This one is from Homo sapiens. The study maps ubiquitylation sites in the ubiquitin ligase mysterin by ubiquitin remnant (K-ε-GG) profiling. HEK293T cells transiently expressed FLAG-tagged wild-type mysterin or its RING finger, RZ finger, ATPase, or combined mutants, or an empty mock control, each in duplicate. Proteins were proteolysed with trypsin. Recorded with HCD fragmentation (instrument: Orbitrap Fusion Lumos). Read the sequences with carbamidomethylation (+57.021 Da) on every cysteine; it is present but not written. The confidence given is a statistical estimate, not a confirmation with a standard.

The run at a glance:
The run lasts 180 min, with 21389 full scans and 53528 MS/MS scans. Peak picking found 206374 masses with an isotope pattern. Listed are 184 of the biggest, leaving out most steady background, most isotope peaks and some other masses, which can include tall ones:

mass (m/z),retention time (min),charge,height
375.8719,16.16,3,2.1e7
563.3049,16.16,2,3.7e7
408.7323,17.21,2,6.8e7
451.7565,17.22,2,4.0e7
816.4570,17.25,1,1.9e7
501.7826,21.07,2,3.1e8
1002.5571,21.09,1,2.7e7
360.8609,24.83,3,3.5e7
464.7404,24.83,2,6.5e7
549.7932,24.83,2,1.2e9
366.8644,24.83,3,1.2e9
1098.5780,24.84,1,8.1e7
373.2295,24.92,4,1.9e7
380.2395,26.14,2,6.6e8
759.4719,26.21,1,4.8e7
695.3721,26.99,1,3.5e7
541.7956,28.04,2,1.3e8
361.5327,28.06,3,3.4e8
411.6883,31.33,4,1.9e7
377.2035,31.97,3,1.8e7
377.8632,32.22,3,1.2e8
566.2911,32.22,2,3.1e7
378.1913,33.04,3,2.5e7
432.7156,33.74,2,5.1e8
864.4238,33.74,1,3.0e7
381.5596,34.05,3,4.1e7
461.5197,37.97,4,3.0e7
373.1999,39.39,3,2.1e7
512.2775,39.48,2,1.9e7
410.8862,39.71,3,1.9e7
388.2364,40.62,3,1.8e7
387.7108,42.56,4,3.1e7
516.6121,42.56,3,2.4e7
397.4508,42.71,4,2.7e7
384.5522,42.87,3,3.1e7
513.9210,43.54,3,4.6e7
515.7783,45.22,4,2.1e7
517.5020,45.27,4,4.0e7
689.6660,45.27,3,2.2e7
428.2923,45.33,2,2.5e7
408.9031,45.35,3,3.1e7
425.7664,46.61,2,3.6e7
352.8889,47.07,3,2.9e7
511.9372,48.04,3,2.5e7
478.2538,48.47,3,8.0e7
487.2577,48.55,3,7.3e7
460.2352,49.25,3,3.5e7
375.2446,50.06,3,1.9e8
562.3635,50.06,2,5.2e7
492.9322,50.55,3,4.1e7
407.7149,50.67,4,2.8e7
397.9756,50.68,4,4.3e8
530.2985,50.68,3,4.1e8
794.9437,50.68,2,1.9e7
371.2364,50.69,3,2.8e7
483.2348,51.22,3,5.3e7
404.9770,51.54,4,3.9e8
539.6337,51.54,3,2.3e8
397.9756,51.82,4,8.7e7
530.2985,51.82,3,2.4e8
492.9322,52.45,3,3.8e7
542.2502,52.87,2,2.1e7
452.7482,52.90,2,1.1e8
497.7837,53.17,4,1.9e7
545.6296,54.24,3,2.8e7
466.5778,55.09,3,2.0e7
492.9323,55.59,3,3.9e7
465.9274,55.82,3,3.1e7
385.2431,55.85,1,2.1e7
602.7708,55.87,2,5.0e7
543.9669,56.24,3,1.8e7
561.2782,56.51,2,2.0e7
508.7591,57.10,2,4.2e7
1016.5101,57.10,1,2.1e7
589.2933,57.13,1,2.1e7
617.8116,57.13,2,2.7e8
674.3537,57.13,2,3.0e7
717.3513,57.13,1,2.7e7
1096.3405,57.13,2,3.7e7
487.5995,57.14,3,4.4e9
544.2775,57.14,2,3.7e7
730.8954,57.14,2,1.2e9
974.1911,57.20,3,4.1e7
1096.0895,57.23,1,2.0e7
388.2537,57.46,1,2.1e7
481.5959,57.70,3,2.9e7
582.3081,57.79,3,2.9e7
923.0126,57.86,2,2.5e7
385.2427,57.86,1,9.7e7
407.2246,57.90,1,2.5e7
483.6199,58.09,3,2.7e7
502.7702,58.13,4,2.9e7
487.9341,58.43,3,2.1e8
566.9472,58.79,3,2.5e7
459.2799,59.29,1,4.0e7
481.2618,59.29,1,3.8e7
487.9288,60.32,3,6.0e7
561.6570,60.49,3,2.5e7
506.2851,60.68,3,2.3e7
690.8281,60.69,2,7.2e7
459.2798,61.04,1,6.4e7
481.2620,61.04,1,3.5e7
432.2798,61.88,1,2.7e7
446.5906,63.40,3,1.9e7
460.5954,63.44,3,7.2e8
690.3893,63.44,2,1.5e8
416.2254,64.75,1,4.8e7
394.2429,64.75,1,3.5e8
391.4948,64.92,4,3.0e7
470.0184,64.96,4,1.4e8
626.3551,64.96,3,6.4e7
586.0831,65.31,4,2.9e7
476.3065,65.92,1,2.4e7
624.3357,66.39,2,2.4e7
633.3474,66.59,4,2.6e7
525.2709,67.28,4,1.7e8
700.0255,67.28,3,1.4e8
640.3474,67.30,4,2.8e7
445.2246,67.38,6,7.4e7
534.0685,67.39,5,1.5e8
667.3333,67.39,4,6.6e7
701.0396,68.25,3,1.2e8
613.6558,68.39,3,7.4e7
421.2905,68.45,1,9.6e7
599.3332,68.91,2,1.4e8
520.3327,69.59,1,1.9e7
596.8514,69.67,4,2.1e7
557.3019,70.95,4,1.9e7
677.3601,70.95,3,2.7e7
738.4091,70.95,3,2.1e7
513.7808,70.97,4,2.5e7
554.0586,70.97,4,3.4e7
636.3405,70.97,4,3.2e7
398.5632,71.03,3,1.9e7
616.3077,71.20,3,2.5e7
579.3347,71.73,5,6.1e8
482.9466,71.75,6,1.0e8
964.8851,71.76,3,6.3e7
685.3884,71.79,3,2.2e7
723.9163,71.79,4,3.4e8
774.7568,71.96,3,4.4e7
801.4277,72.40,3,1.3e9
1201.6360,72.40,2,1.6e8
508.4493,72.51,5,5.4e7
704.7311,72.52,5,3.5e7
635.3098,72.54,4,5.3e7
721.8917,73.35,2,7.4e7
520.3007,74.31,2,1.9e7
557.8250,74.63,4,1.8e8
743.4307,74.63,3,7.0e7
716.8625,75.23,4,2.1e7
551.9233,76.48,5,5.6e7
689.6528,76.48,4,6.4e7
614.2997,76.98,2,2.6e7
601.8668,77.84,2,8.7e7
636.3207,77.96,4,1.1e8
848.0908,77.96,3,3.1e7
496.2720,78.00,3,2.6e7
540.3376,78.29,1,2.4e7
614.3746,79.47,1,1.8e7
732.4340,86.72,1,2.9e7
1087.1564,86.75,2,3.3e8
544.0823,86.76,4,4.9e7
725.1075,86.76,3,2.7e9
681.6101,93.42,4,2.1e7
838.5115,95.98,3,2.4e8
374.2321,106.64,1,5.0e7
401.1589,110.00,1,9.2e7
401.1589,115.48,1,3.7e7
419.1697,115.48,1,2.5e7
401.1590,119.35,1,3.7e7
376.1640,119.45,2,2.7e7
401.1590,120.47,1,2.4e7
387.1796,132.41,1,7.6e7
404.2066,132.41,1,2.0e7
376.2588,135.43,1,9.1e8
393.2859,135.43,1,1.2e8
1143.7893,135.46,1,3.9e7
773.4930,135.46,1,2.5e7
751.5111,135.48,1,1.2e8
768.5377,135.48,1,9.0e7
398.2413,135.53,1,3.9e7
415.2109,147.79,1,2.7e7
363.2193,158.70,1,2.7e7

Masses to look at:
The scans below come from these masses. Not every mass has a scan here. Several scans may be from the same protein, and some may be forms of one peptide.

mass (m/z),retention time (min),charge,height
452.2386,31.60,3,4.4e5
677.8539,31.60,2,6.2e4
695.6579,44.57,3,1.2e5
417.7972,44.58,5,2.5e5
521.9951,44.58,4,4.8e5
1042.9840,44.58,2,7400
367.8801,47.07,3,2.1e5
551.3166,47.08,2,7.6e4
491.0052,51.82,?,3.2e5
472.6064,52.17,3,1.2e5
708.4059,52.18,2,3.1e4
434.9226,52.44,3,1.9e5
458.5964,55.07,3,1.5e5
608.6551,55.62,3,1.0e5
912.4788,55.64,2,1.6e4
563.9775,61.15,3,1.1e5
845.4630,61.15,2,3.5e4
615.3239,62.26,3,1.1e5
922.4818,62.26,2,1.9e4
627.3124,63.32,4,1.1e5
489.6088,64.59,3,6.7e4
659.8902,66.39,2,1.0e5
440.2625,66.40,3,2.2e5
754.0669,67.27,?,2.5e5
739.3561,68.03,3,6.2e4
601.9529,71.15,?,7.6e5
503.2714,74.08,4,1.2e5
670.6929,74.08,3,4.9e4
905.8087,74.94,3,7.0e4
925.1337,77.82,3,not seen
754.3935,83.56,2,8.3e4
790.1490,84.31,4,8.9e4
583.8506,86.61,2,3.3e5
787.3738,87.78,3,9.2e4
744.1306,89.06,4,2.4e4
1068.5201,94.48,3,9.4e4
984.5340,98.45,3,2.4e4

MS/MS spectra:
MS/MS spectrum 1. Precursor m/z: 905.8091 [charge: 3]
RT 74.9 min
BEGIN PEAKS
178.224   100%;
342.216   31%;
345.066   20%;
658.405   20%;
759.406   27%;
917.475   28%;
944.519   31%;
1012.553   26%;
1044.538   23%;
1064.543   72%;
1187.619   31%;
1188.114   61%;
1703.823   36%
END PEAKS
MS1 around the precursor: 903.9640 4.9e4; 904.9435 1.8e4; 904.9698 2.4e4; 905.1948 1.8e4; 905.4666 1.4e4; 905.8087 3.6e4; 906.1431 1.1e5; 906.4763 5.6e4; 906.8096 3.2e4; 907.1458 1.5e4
Matched peaks:
- 342.22: b2
- 759.41: y7
- 917.48: y9
- 1012.55: b8
- 1064.54: y10
- 1187.62: y22(2+)
- 1188.11: y22(2+) M+1
Candidates, best first:
  K[GG]VTSVVFHPSQDLVFSASPDATIR - uncertain
Source protein: Pre-mRNA-processing factor 19 (PRPF19, Q9UMS4), if the peptide is right

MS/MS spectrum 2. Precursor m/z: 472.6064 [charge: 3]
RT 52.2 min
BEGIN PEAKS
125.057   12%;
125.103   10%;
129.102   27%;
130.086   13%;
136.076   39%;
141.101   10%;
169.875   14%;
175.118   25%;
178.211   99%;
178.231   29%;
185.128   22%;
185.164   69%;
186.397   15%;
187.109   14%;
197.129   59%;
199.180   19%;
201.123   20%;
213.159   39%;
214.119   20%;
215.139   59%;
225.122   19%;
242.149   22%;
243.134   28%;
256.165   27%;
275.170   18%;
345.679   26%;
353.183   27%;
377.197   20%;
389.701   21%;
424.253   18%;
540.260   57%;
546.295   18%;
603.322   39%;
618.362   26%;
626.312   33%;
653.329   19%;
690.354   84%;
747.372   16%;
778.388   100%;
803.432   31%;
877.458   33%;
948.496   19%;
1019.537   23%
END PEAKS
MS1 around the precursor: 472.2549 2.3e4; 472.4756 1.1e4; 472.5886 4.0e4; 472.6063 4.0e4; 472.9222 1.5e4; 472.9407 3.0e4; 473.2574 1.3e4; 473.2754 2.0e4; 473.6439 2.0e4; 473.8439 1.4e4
Matched peaks:
- 129.10: y1-18
- 130.09: y1-17
- 185.16: a2
- 187.11: y2-17
- 213.16: b2
- 214.12: int. AAA
- 242.15: int. AAV
- 256.17: int. LAA
- 275.17: y3
- 389.70: y6(2+)
- 618.36: y5
- 778.39: y6
- 877.46: y7
- 948.50: y8
- 1019.54: y9
Candidates, best first:
  VLLAAAVCTK[GG]AGK - secure
Source protein: Coatomer subunit delta (ARCN1, P48444)

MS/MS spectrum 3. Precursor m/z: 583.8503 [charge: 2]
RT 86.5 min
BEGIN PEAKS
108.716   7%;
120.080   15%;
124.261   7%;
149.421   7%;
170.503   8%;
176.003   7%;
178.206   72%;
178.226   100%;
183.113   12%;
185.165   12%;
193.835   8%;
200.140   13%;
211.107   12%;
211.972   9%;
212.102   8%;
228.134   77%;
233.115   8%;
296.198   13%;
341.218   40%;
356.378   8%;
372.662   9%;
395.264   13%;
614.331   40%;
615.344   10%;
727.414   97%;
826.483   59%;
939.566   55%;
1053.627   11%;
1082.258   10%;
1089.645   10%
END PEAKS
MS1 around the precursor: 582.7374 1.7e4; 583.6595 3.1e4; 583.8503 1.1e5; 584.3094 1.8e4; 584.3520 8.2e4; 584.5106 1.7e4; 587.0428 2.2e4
Matched peaks:
- 200.14: a2
- 211.11: b2-17
- 228.13: b2
- 341.22: b3
- 614.33: y4
- 727.41: y5
- 826.48: y6
- 939.57: y7
Candidates, best first:
  LNLVIYYLR - secure
Source protein: Intraflagellar transport protein 56 (IFT56, A0AVF1)

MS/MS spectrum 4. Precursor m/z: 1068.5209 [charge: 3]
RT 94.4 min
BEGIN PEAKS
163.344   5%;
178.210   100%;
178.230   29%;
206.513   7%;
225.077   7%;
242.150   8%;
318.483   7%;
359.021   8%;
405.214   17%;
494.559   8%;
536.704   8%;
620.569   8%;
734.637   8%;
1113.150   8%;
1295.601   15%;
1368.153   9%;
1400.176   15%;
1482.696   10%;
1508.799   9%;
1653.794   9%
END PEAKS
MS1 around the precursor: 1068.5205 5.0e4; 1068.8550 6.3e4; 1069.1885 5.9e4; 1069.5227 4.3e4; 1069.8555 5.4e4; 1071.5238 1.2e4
Matched peaks:
- 242.15: b2
- 405.21: b3
- 1295.60: y11
- 1400.18: y25(2+)
- 1653.79: y15
Candidates, best first:
  QLYPSCSFIQNLVSASLGSTSK[GG]NTSPM[Oxidation]R - uncertain
Source protein: Baculoviral IAP repeat-containing protein 2 (BIRC2, Q13490), if the peptide is right

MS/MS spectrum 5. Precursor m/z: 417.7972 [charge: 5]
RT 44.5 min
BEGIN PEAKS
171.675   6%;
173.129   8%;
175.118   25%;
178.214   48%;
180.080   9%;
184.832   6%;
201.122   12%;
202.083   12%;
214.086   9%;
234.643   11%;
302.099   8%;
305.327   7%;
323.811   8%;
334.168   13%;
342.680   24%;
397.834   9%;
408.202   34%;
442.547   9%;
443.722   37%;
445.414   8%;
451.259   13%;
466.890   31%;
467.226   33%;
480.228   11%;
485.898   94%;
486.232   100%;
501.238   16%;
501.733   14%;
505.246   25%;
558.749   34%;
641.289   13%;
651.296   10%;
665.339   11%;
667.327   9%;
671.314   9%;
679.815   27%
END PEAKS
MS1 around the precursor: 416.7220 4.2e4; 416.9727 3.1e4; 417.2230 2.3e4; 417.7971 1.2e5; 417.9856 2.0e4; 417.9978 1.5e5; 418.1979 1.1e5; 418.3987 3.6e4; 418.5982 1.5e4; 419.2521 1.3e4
Matched peaks:
- 173.13: a2
- 175.12: y1
- 201.12: b2
- 202.08: int. SN
- 234.64: y3(2+)
- 302.10: int. DDA
- 334.17: y5-17(2+)
- 342.68: y5(2+)
- 408.20: y6(2+)
- 443.72: y7(2+)
- 451.26: y3-17
- 485.90: y11(3+)
- 486.23: y11(3+) M+1
- 501.24: b4
- 558.75: y9(2+)
- 641.29: int. PK[GG]DDA
- 667.33: y5-17
- 679.82: y10(2+)
Candidates, best first:
  LSNWEPK[GG]DDAMSEHRR - secure
Source protein: Baculoviral IAP repeat-containing protein 2 (BIRC2, Q13490)

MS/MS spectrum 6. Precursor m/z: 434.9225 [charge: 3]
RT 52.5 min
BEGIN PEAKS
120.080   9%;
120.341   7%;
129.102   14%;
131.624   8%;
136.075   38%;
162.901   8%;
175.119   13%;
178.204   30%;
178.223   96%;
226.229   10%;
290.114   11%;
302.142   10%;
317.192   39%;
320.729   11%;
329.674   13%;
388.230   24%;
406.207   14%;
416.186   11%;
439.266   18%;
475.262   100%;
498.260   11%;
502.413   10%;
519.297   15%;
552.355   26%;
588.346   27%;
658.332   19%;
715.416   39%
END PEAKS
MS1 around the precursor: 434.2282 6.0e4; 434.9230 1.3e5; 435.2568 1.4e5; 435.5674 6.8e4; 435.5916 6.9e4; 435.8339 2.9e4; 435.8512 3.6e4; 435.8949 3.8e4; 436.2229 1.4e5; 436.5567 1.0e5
Matched peaks:
- 136.08: imm Y
- 175.12: y1
- 317.19: y3
- 388.23: y4
- 439.27: b3
- 475.26: y5
- 552.36: b4
- 588.35: y6
- 715.42: b5
Candidates, best first:
  K[GG]PVIYLSAAAR - secure
Source protein: Pyridoxal-dependent decarboxylase domain-containing protein 1 (PDXDC1, Q6P996) (or a close relative)

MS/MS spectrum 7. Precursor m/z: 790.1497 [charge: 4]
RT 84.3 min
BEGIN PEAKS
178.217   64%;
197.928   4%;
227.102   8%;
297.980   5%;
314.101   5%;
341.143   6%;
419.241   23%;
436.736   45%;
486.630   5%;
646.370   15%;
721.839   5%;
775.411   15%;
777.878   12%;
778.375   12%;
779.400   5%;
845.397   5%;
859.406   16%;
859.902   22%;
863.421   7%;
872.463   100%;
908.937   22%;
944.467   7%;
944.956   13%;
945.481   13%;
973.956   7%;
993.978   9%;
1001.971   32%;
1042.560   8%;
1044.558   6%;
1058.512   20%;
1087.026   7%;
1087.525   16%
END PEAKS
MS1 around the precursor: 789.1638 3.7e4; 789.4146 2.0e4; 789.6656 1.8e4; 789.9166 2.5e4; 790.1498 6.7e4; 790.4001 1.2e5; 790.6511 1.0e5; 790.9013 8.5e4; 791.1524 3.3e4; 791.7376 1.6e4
Matched peaks:
- 227.10: int. PE
- 419.24: y3
- 436.74: y7(2+)
- 646.37: y5
- 775.41: y6
- 872.46: y7
- 944.47: b15(2+)
- 1042.56: y9
- 1058.51: b17(2+)
- 1087.03: b18(2+)
- 1087.53: b18(2+) M+1
Candidates, best first:
  AVPYQK[GG]FEAHPNDLYVEGLPENIPFR - probable
Source protein: General transcription factor II-I (GTF2I, P78347)

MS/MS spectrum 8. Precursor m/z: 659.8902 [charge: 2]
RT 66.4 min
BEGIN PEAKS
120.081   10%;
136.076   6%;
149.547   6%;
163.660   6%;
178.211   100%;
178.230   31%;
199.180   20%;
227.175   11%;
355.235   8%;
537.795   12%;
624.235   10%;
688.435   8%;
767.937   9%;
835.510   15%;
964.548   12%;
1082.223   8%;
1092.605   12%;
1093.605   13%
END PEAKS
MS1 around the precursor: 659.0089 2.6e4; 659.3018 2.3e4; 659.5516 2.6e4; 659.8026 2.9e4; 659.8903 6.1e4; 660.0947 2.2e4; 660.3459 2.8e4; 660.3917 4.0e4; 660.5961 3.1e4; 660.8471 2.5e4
Matched peaks:
- 120.08: imm F
- 199.18: a2
- 227.18: b2
- 355.24: b3
- 688.44: y5
- 835.51: y6
- 964.55: y7
- 1092.61: y8
- 1093.61: y8 M+1
Candidates, best first:
  IIQEFLSK[GG]VK - probable
Source protein: DNA mismatch repair protein Msh2 (MSH2, P43246)

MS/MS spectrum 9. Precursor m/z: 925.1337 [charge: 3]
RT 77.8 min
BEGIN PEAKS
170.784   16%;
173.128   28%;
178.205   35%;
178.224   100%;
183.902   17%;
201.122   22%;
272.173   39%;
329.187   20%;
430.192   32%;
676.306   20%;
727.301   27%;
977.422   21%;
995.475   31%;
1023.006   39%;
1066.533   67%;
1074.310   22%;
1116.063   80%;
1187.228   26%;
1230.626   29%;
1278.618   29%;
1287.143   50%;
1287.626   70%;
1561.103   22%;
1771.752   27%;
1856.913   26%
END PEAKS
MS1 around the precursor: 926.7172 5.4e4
Matched peaks:
- 173.13: a2
- 201.12: b2
- 430.19: b4
- 1023.01: y16(2+)
- 1066.53: y17(2+)
- 1116.06: y18(2+)
- 1278.62: y21-17(2+)
- 1287.14: y21(2+)
Candidates, best first:
  TVNDIVSALLNAEDEKREEEK[GG]EK - outside chance
  TVNDIVSALLNAEDEK[GG]REEEKEK - outside chance
Localization is not certain.
Source protein: Baculoviral IAP repeat-containing protein 2 (BIRC2, Q13490), if the peptide is right

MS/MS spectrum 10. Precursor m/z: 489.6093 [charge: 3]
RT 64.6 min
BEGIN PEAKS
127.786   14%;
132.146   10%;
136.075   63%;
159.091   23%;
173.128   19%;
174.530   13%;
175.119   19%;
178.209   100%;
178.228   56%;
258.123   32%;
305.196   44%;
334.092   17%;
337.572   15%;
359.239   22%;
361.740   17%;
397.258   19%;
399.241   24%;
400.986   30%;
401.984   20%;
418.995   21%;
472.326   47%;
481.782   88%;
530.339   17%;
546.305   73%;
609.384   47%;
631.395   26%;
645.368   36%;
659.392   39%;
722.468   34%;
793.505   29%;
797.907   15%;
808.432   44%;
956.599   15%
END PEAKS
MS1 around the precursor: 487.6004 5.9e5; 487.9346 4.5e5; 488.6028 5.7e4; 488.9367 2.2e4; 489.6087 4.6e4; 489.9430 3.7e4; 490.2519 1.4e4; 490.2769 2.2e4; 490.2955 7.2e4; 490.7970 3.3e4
Matched peaks:
- 136.08: imm Y
- 175.12: y1
- 530.34: y3
- 546.31: b4
- 631.40: a5
- 645.37: y4
- 659.39: b5
- 808.43: y5
Candidates, best first:
  RLEFLYDK[GG]LR - secure
Source protein: Protein transport protein Sec31A (SEC31A, O94979)
Likely also present: WALHILAR [z=2] - b2 258.12, y3 359.24, y4 472.33, y5 609.38, y6 722.47, y7 793.51

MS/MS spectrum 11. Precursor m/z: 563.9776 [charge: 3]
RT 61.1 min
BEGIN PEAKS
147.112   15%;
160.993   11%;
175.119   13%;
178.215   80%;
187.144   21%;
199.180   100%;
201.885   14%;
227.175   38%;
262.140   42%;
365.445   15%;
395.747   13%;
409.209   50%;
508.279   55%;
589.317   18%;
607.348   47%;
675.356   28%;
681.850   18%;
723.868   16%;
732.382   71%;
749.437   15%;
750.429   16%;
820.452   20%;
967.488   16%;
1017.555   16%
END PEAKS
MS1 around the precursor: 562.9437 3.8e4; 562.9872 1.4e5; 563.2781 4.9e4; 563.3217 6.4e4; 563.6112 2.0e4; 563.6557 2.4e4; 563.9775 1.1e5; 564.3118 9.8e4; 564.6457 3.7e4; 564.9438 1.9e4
Matched peaks:
- 147.11: y1
- 199.18: a2
- 227.18: b2
- 262.14: y2
- 409.21: y3
- 508.28: y4
- 589.32: y9(2+)
- 607.35: y5
- 681.85: y12(2+)
- 723.87: y13-17(2+)
- 732.38: y13(2+)
- 820.45: y7
- 967.49: b9-17
Candidates, best first:
  ILTGGADK[GG]NVVVFDK - secure
Source protein: Pre-mRNA-processing factor 19 (PRPF19, Q9UMS4)

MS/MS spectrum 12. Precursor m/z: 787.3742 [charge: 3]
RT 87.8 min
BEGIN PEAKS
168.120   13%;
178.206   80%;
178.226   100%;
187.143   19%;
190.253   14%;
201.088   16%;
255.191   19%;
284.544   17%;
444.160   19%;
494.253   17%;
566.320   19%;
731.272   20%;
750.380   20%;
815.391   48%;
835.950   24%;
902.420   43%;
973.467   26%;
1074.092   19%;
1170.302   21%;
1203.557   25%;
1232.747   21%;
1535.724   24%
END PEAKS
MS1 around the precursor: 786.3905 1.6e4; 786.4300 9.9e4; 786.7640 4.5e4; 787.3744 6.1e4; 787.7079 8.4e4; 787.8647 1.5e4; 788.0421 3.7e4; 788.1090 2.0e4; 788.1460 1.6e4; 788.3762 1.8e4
Matched peaks:
- 494.25: y4
- 815.39: y7
- 902.42: y8
- 973.47: y9
Candidates, best first:
  AAEAELK[GG]SLMDNASSSFEFAK - uncertain
Source protein: Intraflagellar transport protein 56 (IFT56, A0AVF1), if the peptide is right

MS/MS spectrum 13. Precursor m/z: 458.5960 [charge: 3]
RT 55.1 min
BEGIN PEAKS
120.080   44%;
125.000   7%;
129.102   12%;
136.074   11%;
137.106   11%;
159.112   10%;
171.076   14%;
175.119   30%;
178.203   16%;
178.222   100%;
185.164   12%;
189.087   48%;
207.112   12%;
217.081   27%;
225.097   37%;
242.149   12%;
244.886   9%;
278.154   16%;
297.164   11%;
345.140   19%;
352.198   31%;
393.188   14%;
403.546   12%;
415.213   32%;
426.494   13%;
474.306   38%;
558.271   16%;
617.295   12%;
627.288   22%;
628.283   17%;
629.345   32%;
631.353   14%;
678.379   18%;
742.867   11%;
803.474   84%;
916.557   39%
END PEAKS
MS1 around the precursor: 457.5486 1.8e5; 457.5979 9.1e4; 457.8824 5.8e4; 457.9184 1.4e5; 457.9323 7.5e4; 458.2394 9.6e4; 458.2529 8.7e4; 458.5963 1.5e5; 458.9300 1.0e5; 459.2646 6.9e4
Matched peaks:
- 175.12: y1
- 189.09: a2
- 217.08: b2
- 242.15: int. AGI
- 345.14: b4
- 474.31: y4
- 803.47: y6
- 916.56: y7
Candidates, best first:
  SEAGIISK[GG]SLVR - secure
Source protein: AP-3 complex subunit beta-1 (AP3B1, O00203)

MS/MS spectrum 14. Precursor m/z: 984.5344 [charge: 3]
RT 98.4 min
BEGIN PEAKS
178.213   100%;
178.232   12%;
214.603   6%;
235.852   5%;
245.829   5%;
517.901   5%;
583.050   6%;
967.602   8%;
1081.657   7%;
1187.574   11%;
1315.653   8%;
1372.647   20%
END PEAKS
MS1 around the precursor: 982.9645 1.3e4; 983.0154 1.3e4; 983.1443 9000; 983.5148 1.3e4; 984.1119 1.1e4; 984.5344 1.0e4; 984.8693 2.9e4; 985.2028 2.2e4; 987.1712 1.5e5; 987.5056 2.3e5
Matched peaks:
- 967.60: b8
- 1187.57: y10
- 1315.65: y11
- 1372.65: y12
Candidates, best first:
  LK[GG]NTGLLLLSEVALGQCNELLEANPK - uncertain
Source protein: Poly [ADP-ribose] polymerase 2 (PARP2, Q9UGN5), if the peptide is right

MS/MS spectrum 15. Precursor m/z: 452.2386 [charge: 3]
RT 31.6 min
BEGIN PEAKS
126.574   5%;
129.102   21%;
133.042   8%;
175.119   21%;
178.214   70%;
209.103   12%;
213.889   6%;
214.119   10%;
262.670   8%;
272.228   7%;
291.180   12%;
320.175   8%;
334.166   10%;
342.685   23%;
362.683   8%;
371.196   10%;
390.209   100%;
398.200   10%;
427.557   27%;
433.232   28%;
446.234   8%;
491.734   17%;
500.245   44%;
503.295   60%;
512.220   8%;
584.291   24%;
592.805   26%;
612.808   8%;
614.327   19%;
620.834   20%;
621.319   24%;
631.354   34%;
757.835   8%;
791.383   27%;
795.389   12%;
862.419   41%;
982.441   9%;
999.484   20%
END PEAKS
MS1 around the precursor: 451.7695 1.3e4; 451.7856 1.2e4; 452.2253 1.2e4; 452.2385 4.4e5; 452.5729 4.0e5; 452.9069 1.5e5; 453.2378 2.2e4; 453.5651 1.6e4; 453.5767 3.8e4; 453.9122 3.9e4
Matched peaks:
- 133.04: imm C(cam)
- 175.12: y1
- 209.10: int. HA
- 362.68: b5(2+)
- 390.21: y3
- 446.23: precursor-18(3+)
- 491.73: y8-17(2+)
- 500.25: y8(2+)
- 503.30: y4
- 612.81: y9-17(2+)
- 614.33: y5-17
- 621.32: y9(2+)
- 631.35: y5
- 791.38: y6
- 862.42: y7
- 982.44: y8-17
- 999.48: y8
Candidates, best first:
  IK[GG]HACQLSQR - secure
Source protein: Pyridoxal-dependent decarboxylase domain-containing protein 1 (PDXDC1, Q6P996)

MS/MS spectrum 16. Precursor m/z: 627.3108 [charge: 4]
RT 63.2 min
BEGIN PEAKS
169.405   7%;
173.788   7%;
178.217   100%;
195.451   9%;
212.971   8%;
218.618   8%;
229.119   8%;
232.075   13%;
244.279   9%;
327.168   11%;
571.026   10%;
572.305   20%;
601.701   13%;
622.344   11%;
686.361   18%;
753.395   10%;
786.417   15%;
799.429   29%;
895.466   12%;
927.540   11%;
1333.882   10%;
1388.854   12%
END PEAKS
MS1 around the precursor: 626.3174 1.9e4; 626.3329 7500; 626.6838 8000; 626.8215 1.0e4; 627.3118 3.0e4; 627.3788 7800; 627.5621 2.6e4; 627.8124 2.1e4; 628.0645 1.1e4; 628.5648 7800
Matched peaks:
- 232.08: b2
- 572.31: y10(2+)
- 686.36: y12(2+)
- 786.42: y14(2+)
- 799.43: y7
- 895.47: y16(2+)
- 927.54: y8
Candidates, best first:
  ACEGGK[GG]FATVEVTDKPVDEALR - probable
Source protein: Heme-binding protein 1 (HEBP1, Q9NRV9)

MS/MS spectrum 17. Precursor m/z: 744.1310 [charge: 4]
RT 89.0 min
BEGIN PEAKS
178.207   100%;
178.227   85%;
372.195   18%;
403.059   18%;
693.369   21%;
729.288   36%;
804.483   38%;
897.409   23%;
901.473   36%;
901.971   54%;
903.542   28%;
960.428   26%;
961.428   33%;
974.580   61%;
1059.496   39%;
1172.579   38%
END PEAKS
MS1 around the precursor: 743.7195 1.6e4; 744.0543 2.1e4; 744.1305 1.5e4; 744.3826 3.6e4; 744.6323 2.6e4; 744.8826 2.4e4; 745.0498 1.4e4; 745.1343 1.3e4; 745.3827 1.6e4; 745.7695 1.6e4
Matched peaks:
- 729.29: int. PEMENQ
- 804.48: y8
- 901.47: y17(2+)
- 901.97: y17(2+) M+1
- 903.54: y9
- 960.43: b8
- 974.58: y10
- 1059.50: b9
- 1172.58: b10
Candidates, best first:
  K[GG]GEQMNSAVLPEMENQVAVSSLSAVIK - uncertain
Source protein: DNA mismatch repair protein Msh2 (MSH2, P43246), if the peptide is right

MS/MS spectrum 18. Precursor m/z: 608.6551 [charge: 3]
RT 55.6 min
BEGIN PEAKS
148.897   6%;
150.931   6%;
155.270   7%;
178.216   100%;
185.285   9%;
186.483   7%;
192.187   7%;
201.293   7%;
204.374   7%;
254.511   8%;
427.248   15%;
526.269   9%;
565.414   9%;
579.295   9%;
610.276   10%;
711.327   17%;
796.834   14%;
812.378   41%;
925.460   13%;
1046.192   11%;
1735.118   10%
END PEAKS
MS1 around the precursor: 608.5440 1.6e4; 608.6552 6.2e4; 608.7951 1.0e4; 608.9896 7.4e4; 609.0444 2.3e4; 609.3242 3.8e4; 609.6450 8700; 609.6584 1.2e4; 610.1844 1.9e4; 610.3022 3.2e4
Matched peaks:
- 526.27: b5-18
- 610.28: y5
- 711.33: y6
- 812.38: y7
- 925.46: y8
Candidates, best first:
  QTVQSK[GG]ILTTGENYK - probable
Source protein: Baculoviral IAP repeat-containing protein 2 (BIRC2, Q13490)

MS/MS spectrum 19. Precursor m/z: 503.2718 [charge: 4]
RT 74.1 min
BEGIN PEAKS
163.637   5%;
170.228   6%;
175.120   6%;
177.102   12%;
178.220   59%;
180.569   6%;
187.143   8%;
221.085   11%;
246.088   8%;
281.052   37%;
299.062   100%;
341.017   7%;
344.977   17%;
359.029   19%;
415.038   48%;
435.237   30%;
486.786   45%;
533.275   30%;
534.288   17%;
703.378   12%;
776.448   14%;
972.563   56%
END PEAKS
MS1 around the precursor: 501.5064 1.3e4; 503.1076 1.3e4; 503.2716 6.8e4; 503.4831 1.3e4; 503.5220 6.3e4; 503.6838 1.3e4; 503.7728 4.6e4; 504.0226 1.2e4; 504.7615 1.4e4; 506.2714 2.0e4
Matched peaks:
- 175.12: y1
- 435.24: y3
- 486.79: y7(2+)
- 533.28: b5
- 703.38: b7
- 776.45: y5
- 972.56: y7
Candidates, best first:
  KFGEAIGMGFPVK[GG]VPYR - probable
Source protein: General transcription factor II-I (GTF2I, P78347)

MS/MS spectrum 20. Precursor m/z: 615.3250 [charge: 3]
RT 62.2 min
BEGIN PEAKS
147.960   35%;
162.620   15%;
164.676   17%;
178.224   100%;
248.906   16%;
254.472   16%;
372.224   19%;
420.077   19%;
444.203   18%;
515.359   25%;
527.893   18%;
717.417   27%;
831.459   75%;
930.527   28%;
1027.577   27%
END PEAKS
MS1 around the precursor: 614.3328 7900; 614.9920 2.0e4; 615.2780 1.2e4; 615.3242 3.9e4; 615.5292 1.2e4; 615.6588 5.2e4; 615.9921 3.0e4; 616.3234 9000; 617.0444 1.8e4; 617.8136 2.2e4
Matched peaks:
- 515.36: y5
- 717.42: y7
- 831.46: y8
- 930.53: y9
- 1027.58: y10
Candidates, best first:
  NPEK[GG]SFPVNSDVGVLK - probable
Source protein: Coatomer subunit delta (ARCN1, P48444)

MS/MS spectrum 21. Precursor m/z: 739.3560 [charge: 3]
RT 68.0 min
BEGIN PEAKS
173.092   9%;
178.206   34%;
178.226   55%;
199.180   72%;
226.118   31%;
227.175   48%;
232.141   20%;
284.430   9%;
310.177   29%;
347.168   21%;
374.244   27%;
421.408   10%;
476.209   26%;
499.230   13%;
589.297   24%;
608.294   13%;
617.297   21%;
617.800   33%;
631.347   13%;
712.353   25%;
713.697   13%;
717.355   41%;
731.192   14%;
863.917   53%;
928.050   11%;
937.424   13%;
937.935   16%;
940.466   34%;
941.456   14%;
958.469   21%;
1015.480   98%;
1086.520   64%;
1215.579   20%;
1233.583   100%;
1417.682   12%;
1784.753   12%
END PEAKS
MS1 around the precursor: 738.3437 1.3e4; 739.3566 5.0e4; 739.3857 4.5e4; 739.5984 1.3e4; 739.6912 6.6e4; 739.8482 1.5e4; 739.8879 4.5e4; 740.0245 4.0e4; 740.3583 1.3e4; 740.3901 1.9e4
Matched peaks:
- 173.09: b2
- 226.12: b3-18
- 310.18: y2
- 608.29: y5-17
- 712.35: y6
- 863.92: y14(2+)
- 937.42: y15(2+)
- 940.47: y8
Candidates, best first:
  ATAVM[Oxidation]PDGQFK[GG]DISLSDYK - probable
Source protein: Peroxiredoxin-1 (PRDX1, Q06830)

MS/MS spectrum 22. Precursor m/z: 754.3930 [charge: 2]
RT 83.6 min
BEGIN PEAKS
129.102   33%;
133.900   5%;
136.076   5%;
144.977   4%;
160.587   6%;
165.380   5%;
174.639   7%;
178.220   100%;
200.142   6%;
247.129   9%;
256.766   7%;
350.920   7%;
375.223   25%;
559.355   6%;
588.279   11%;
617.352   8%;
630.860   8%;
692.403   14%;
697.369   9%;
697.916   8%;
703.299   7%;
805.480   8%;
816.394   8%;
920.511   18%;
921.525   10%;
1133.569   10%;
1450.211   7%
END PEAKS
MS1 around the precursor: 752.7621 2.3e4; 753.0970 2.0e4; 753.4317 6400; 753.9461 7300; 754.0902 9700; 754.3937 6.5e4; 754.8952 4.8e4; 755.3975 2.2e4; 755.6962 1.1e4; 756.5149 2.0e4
Matched peaks:
- 136.08: imm Y
- 247.13: y2
- 375.22: y3
- 588.28: b4
- 617.35: y10(2+)
- 692.40: y6
- 703.30: b5
- 805.48: y7
- 816.39: b6
- 920.51: y8
- 1133.57: b9
Candidates, best first:
  [Gln->pyro-Glu]-QYAK[GG]DIGFIKLD - secure
Source protein: Small ribosomal subunit protein uS14 (RPS29, P62273)

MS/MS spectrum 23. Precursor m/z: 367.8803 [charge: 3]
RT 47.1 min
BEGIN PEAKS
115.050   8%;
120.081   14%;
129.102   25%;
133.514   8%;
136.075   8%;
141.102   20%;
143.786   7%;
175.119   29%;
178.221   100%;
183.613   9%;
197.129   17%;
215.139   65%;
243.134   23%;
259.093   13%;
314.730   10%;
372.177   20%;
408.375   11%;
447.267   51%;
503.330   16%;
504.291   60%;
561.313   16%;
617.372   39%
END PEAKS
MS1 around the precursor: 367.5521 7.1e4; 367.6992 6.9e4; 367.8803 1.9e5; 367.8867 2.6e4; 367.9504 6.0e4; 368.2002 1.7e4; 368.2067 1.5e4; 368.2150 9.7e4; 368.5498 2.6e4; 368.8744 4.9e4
Matched peaks:
- 175.12: y1
- 215.14: a2
- 243.13: b2
- 259.09: int. EE
- 372.18: b3
- 504.29: y3
- 617.37: y4
Candidates, best first:
  LEELLSK[GG]R - secure
Source protein: Intraflagellar transport protein 56 (IFT56, A0AVF1)

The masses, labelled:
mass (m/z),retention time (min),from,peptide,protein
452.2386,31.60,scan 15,IK[GG]HACQLSQR,PDXDC1
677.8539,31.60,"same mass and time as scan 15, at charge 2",IK[GG]HACQLSQR,PDXDC1
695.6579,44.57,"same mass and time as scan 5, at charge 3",LSNWEPK[GG]DDAMSEHRR,BIRC2
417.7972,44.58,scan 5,LSNWEPK[GG]DDAMSEHRR,BIRC2
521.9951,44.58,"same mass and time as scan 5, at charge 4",LSNWEPK[GG]DDAMSEHRR,BIRC2
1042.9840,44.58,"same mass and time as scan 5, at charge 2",LSNWEPK[GG]DDAMSEHRR,BIRC2
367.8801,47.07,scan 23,LEELLSK[GG]R,IFT56
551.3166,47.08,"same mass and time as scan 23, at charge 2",LEELLSK[GG]R,IFT56
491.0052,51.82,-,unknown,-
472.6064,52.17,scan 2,VLLAAAVCTK[GG]AGK,ARCN1
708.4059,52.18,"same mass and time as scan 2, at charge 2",VLLAAAVCTK[GG]AGK,ARCN1
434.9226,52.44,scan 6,K[GG]PVIYLSAAAR,PDXDC1 (or a close relative)
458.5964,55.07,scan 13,SEAGIISK[GG]SLVR,AP3B1
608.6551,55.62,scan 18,QTVQSK[GG]ILTTGENYK,BIRC2
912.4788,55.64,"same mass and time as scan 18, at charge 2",QTVQSK[GG]ILTTGENYK,BIRC2
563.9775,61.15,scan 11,ILTGGADK[GG]NVVVFDK,PRPF19
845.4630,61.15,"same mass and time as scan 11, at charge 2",ILTGGADK[GG]NVVVFDK,PRPF19
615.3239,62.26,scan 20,NPEK[GG]SFPVNSDVGVLK,ARCN1
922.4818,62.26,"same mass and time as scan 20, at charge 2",NPEK[GG]SFPVNSDVGVLK,ARCN1
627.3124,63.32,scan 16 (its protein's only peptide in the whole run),ACEGGK[GG]FATVEVTDKPVDEALR,HEBP1 (rests on one peptide)
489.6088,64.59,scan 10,RLEFLYDK[GG]LR,SEC31A
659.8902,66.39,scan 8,IIQEFLSK[GG]VK,MSH2
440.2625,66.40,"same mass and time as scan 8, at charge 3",IIQEFLSK[GG]VK,MSH2
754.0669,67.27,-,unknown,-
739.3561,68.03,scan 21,ATAVM[Oxidation]PDGQFK[GG]DISLSDYK,PRDX1
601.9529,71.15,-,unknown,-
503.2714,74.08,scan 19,KFGEAIGMGFPVK[GG]VPYR,GTF2I
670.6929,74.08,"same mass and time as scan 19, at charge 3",KFGEAIGMGFPVK[GG]VPYR,GTF2I
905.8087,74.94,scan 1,K[GG]VTSVVFHPSQDLVFSASPDATIR (uncertain),"PRPF19, if the peptide is right"
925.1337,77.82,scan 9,TVNDIVSALLNAEDEKREEEK[GG]EK (only a guess),"BIRC2, if the peptide is right"
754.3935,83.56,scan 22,[Gln->pyro-Glu]-QYAK[GG]DIGFIKLD,RPS29
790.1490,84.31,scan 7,AVPYQK[GG]FEAHPNDLYVEGLPENIPFR,GTF2I
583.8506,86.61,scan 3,LNLVIYYLR,IFT56
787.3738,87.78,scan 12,AAEAELK[GG]SLMDNASSSFEFAK (uncertain),"IFT56, if the peptide is right"
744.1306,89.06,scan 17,K[GG]GEQMNSAVLPEMENQVAVSSLSAVIK (uncertain),"MSH2, if the peptide is right"
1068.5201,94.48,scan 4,QLYPSCSFIQNLVSASLGSTSK[GG]NTSPM[Oxidation]R (uncertain),"BIRC2, if the peptide is right"
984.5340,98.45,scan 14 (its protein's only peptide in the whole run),LK[GG]NTGLLLLSEVALGQCNELLEANPK (uncertain),"PARP2, if the peptide is right (rests on one peptide)"

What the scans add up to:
- Scans 2 and 20: 2 peptides of Coatomer subunit delta (ARCN1, P48444). These scans cover residues 2-14 and 348-363 of its 511 residues.
- Scans 3 and 23: 2 peptides of Intraflagellar transport protein 56 (IFT56, A0AVF1). These scans cover residues 30-37 and 289-297 of its 554 residues. Scan 12 may belong here too.
- Scans 5 and 18: 2 peptides of Baculoviral IAP repeat-containing protein 2 (BIRC2, Q13490). These scans cover residues 227-242 and 411-425 of its 618 residues. Scans 4 and 9 may belong here too.
- Scans 6 and 15: 2 peptides of Pyridoxal-dependent decarboxylase domain-containing protein 1 (PDXDC1, Q6P996). These scans cover residues 173-183 and 357-366 of its 788 residues. 1 of the peptides could also come from a close relative.
- Scans 7 and 19: 2 peptides of General transcription factor II-I (GTF2I, P78347). These scans cover residues 489-514 and 879-895 of its 998 residues.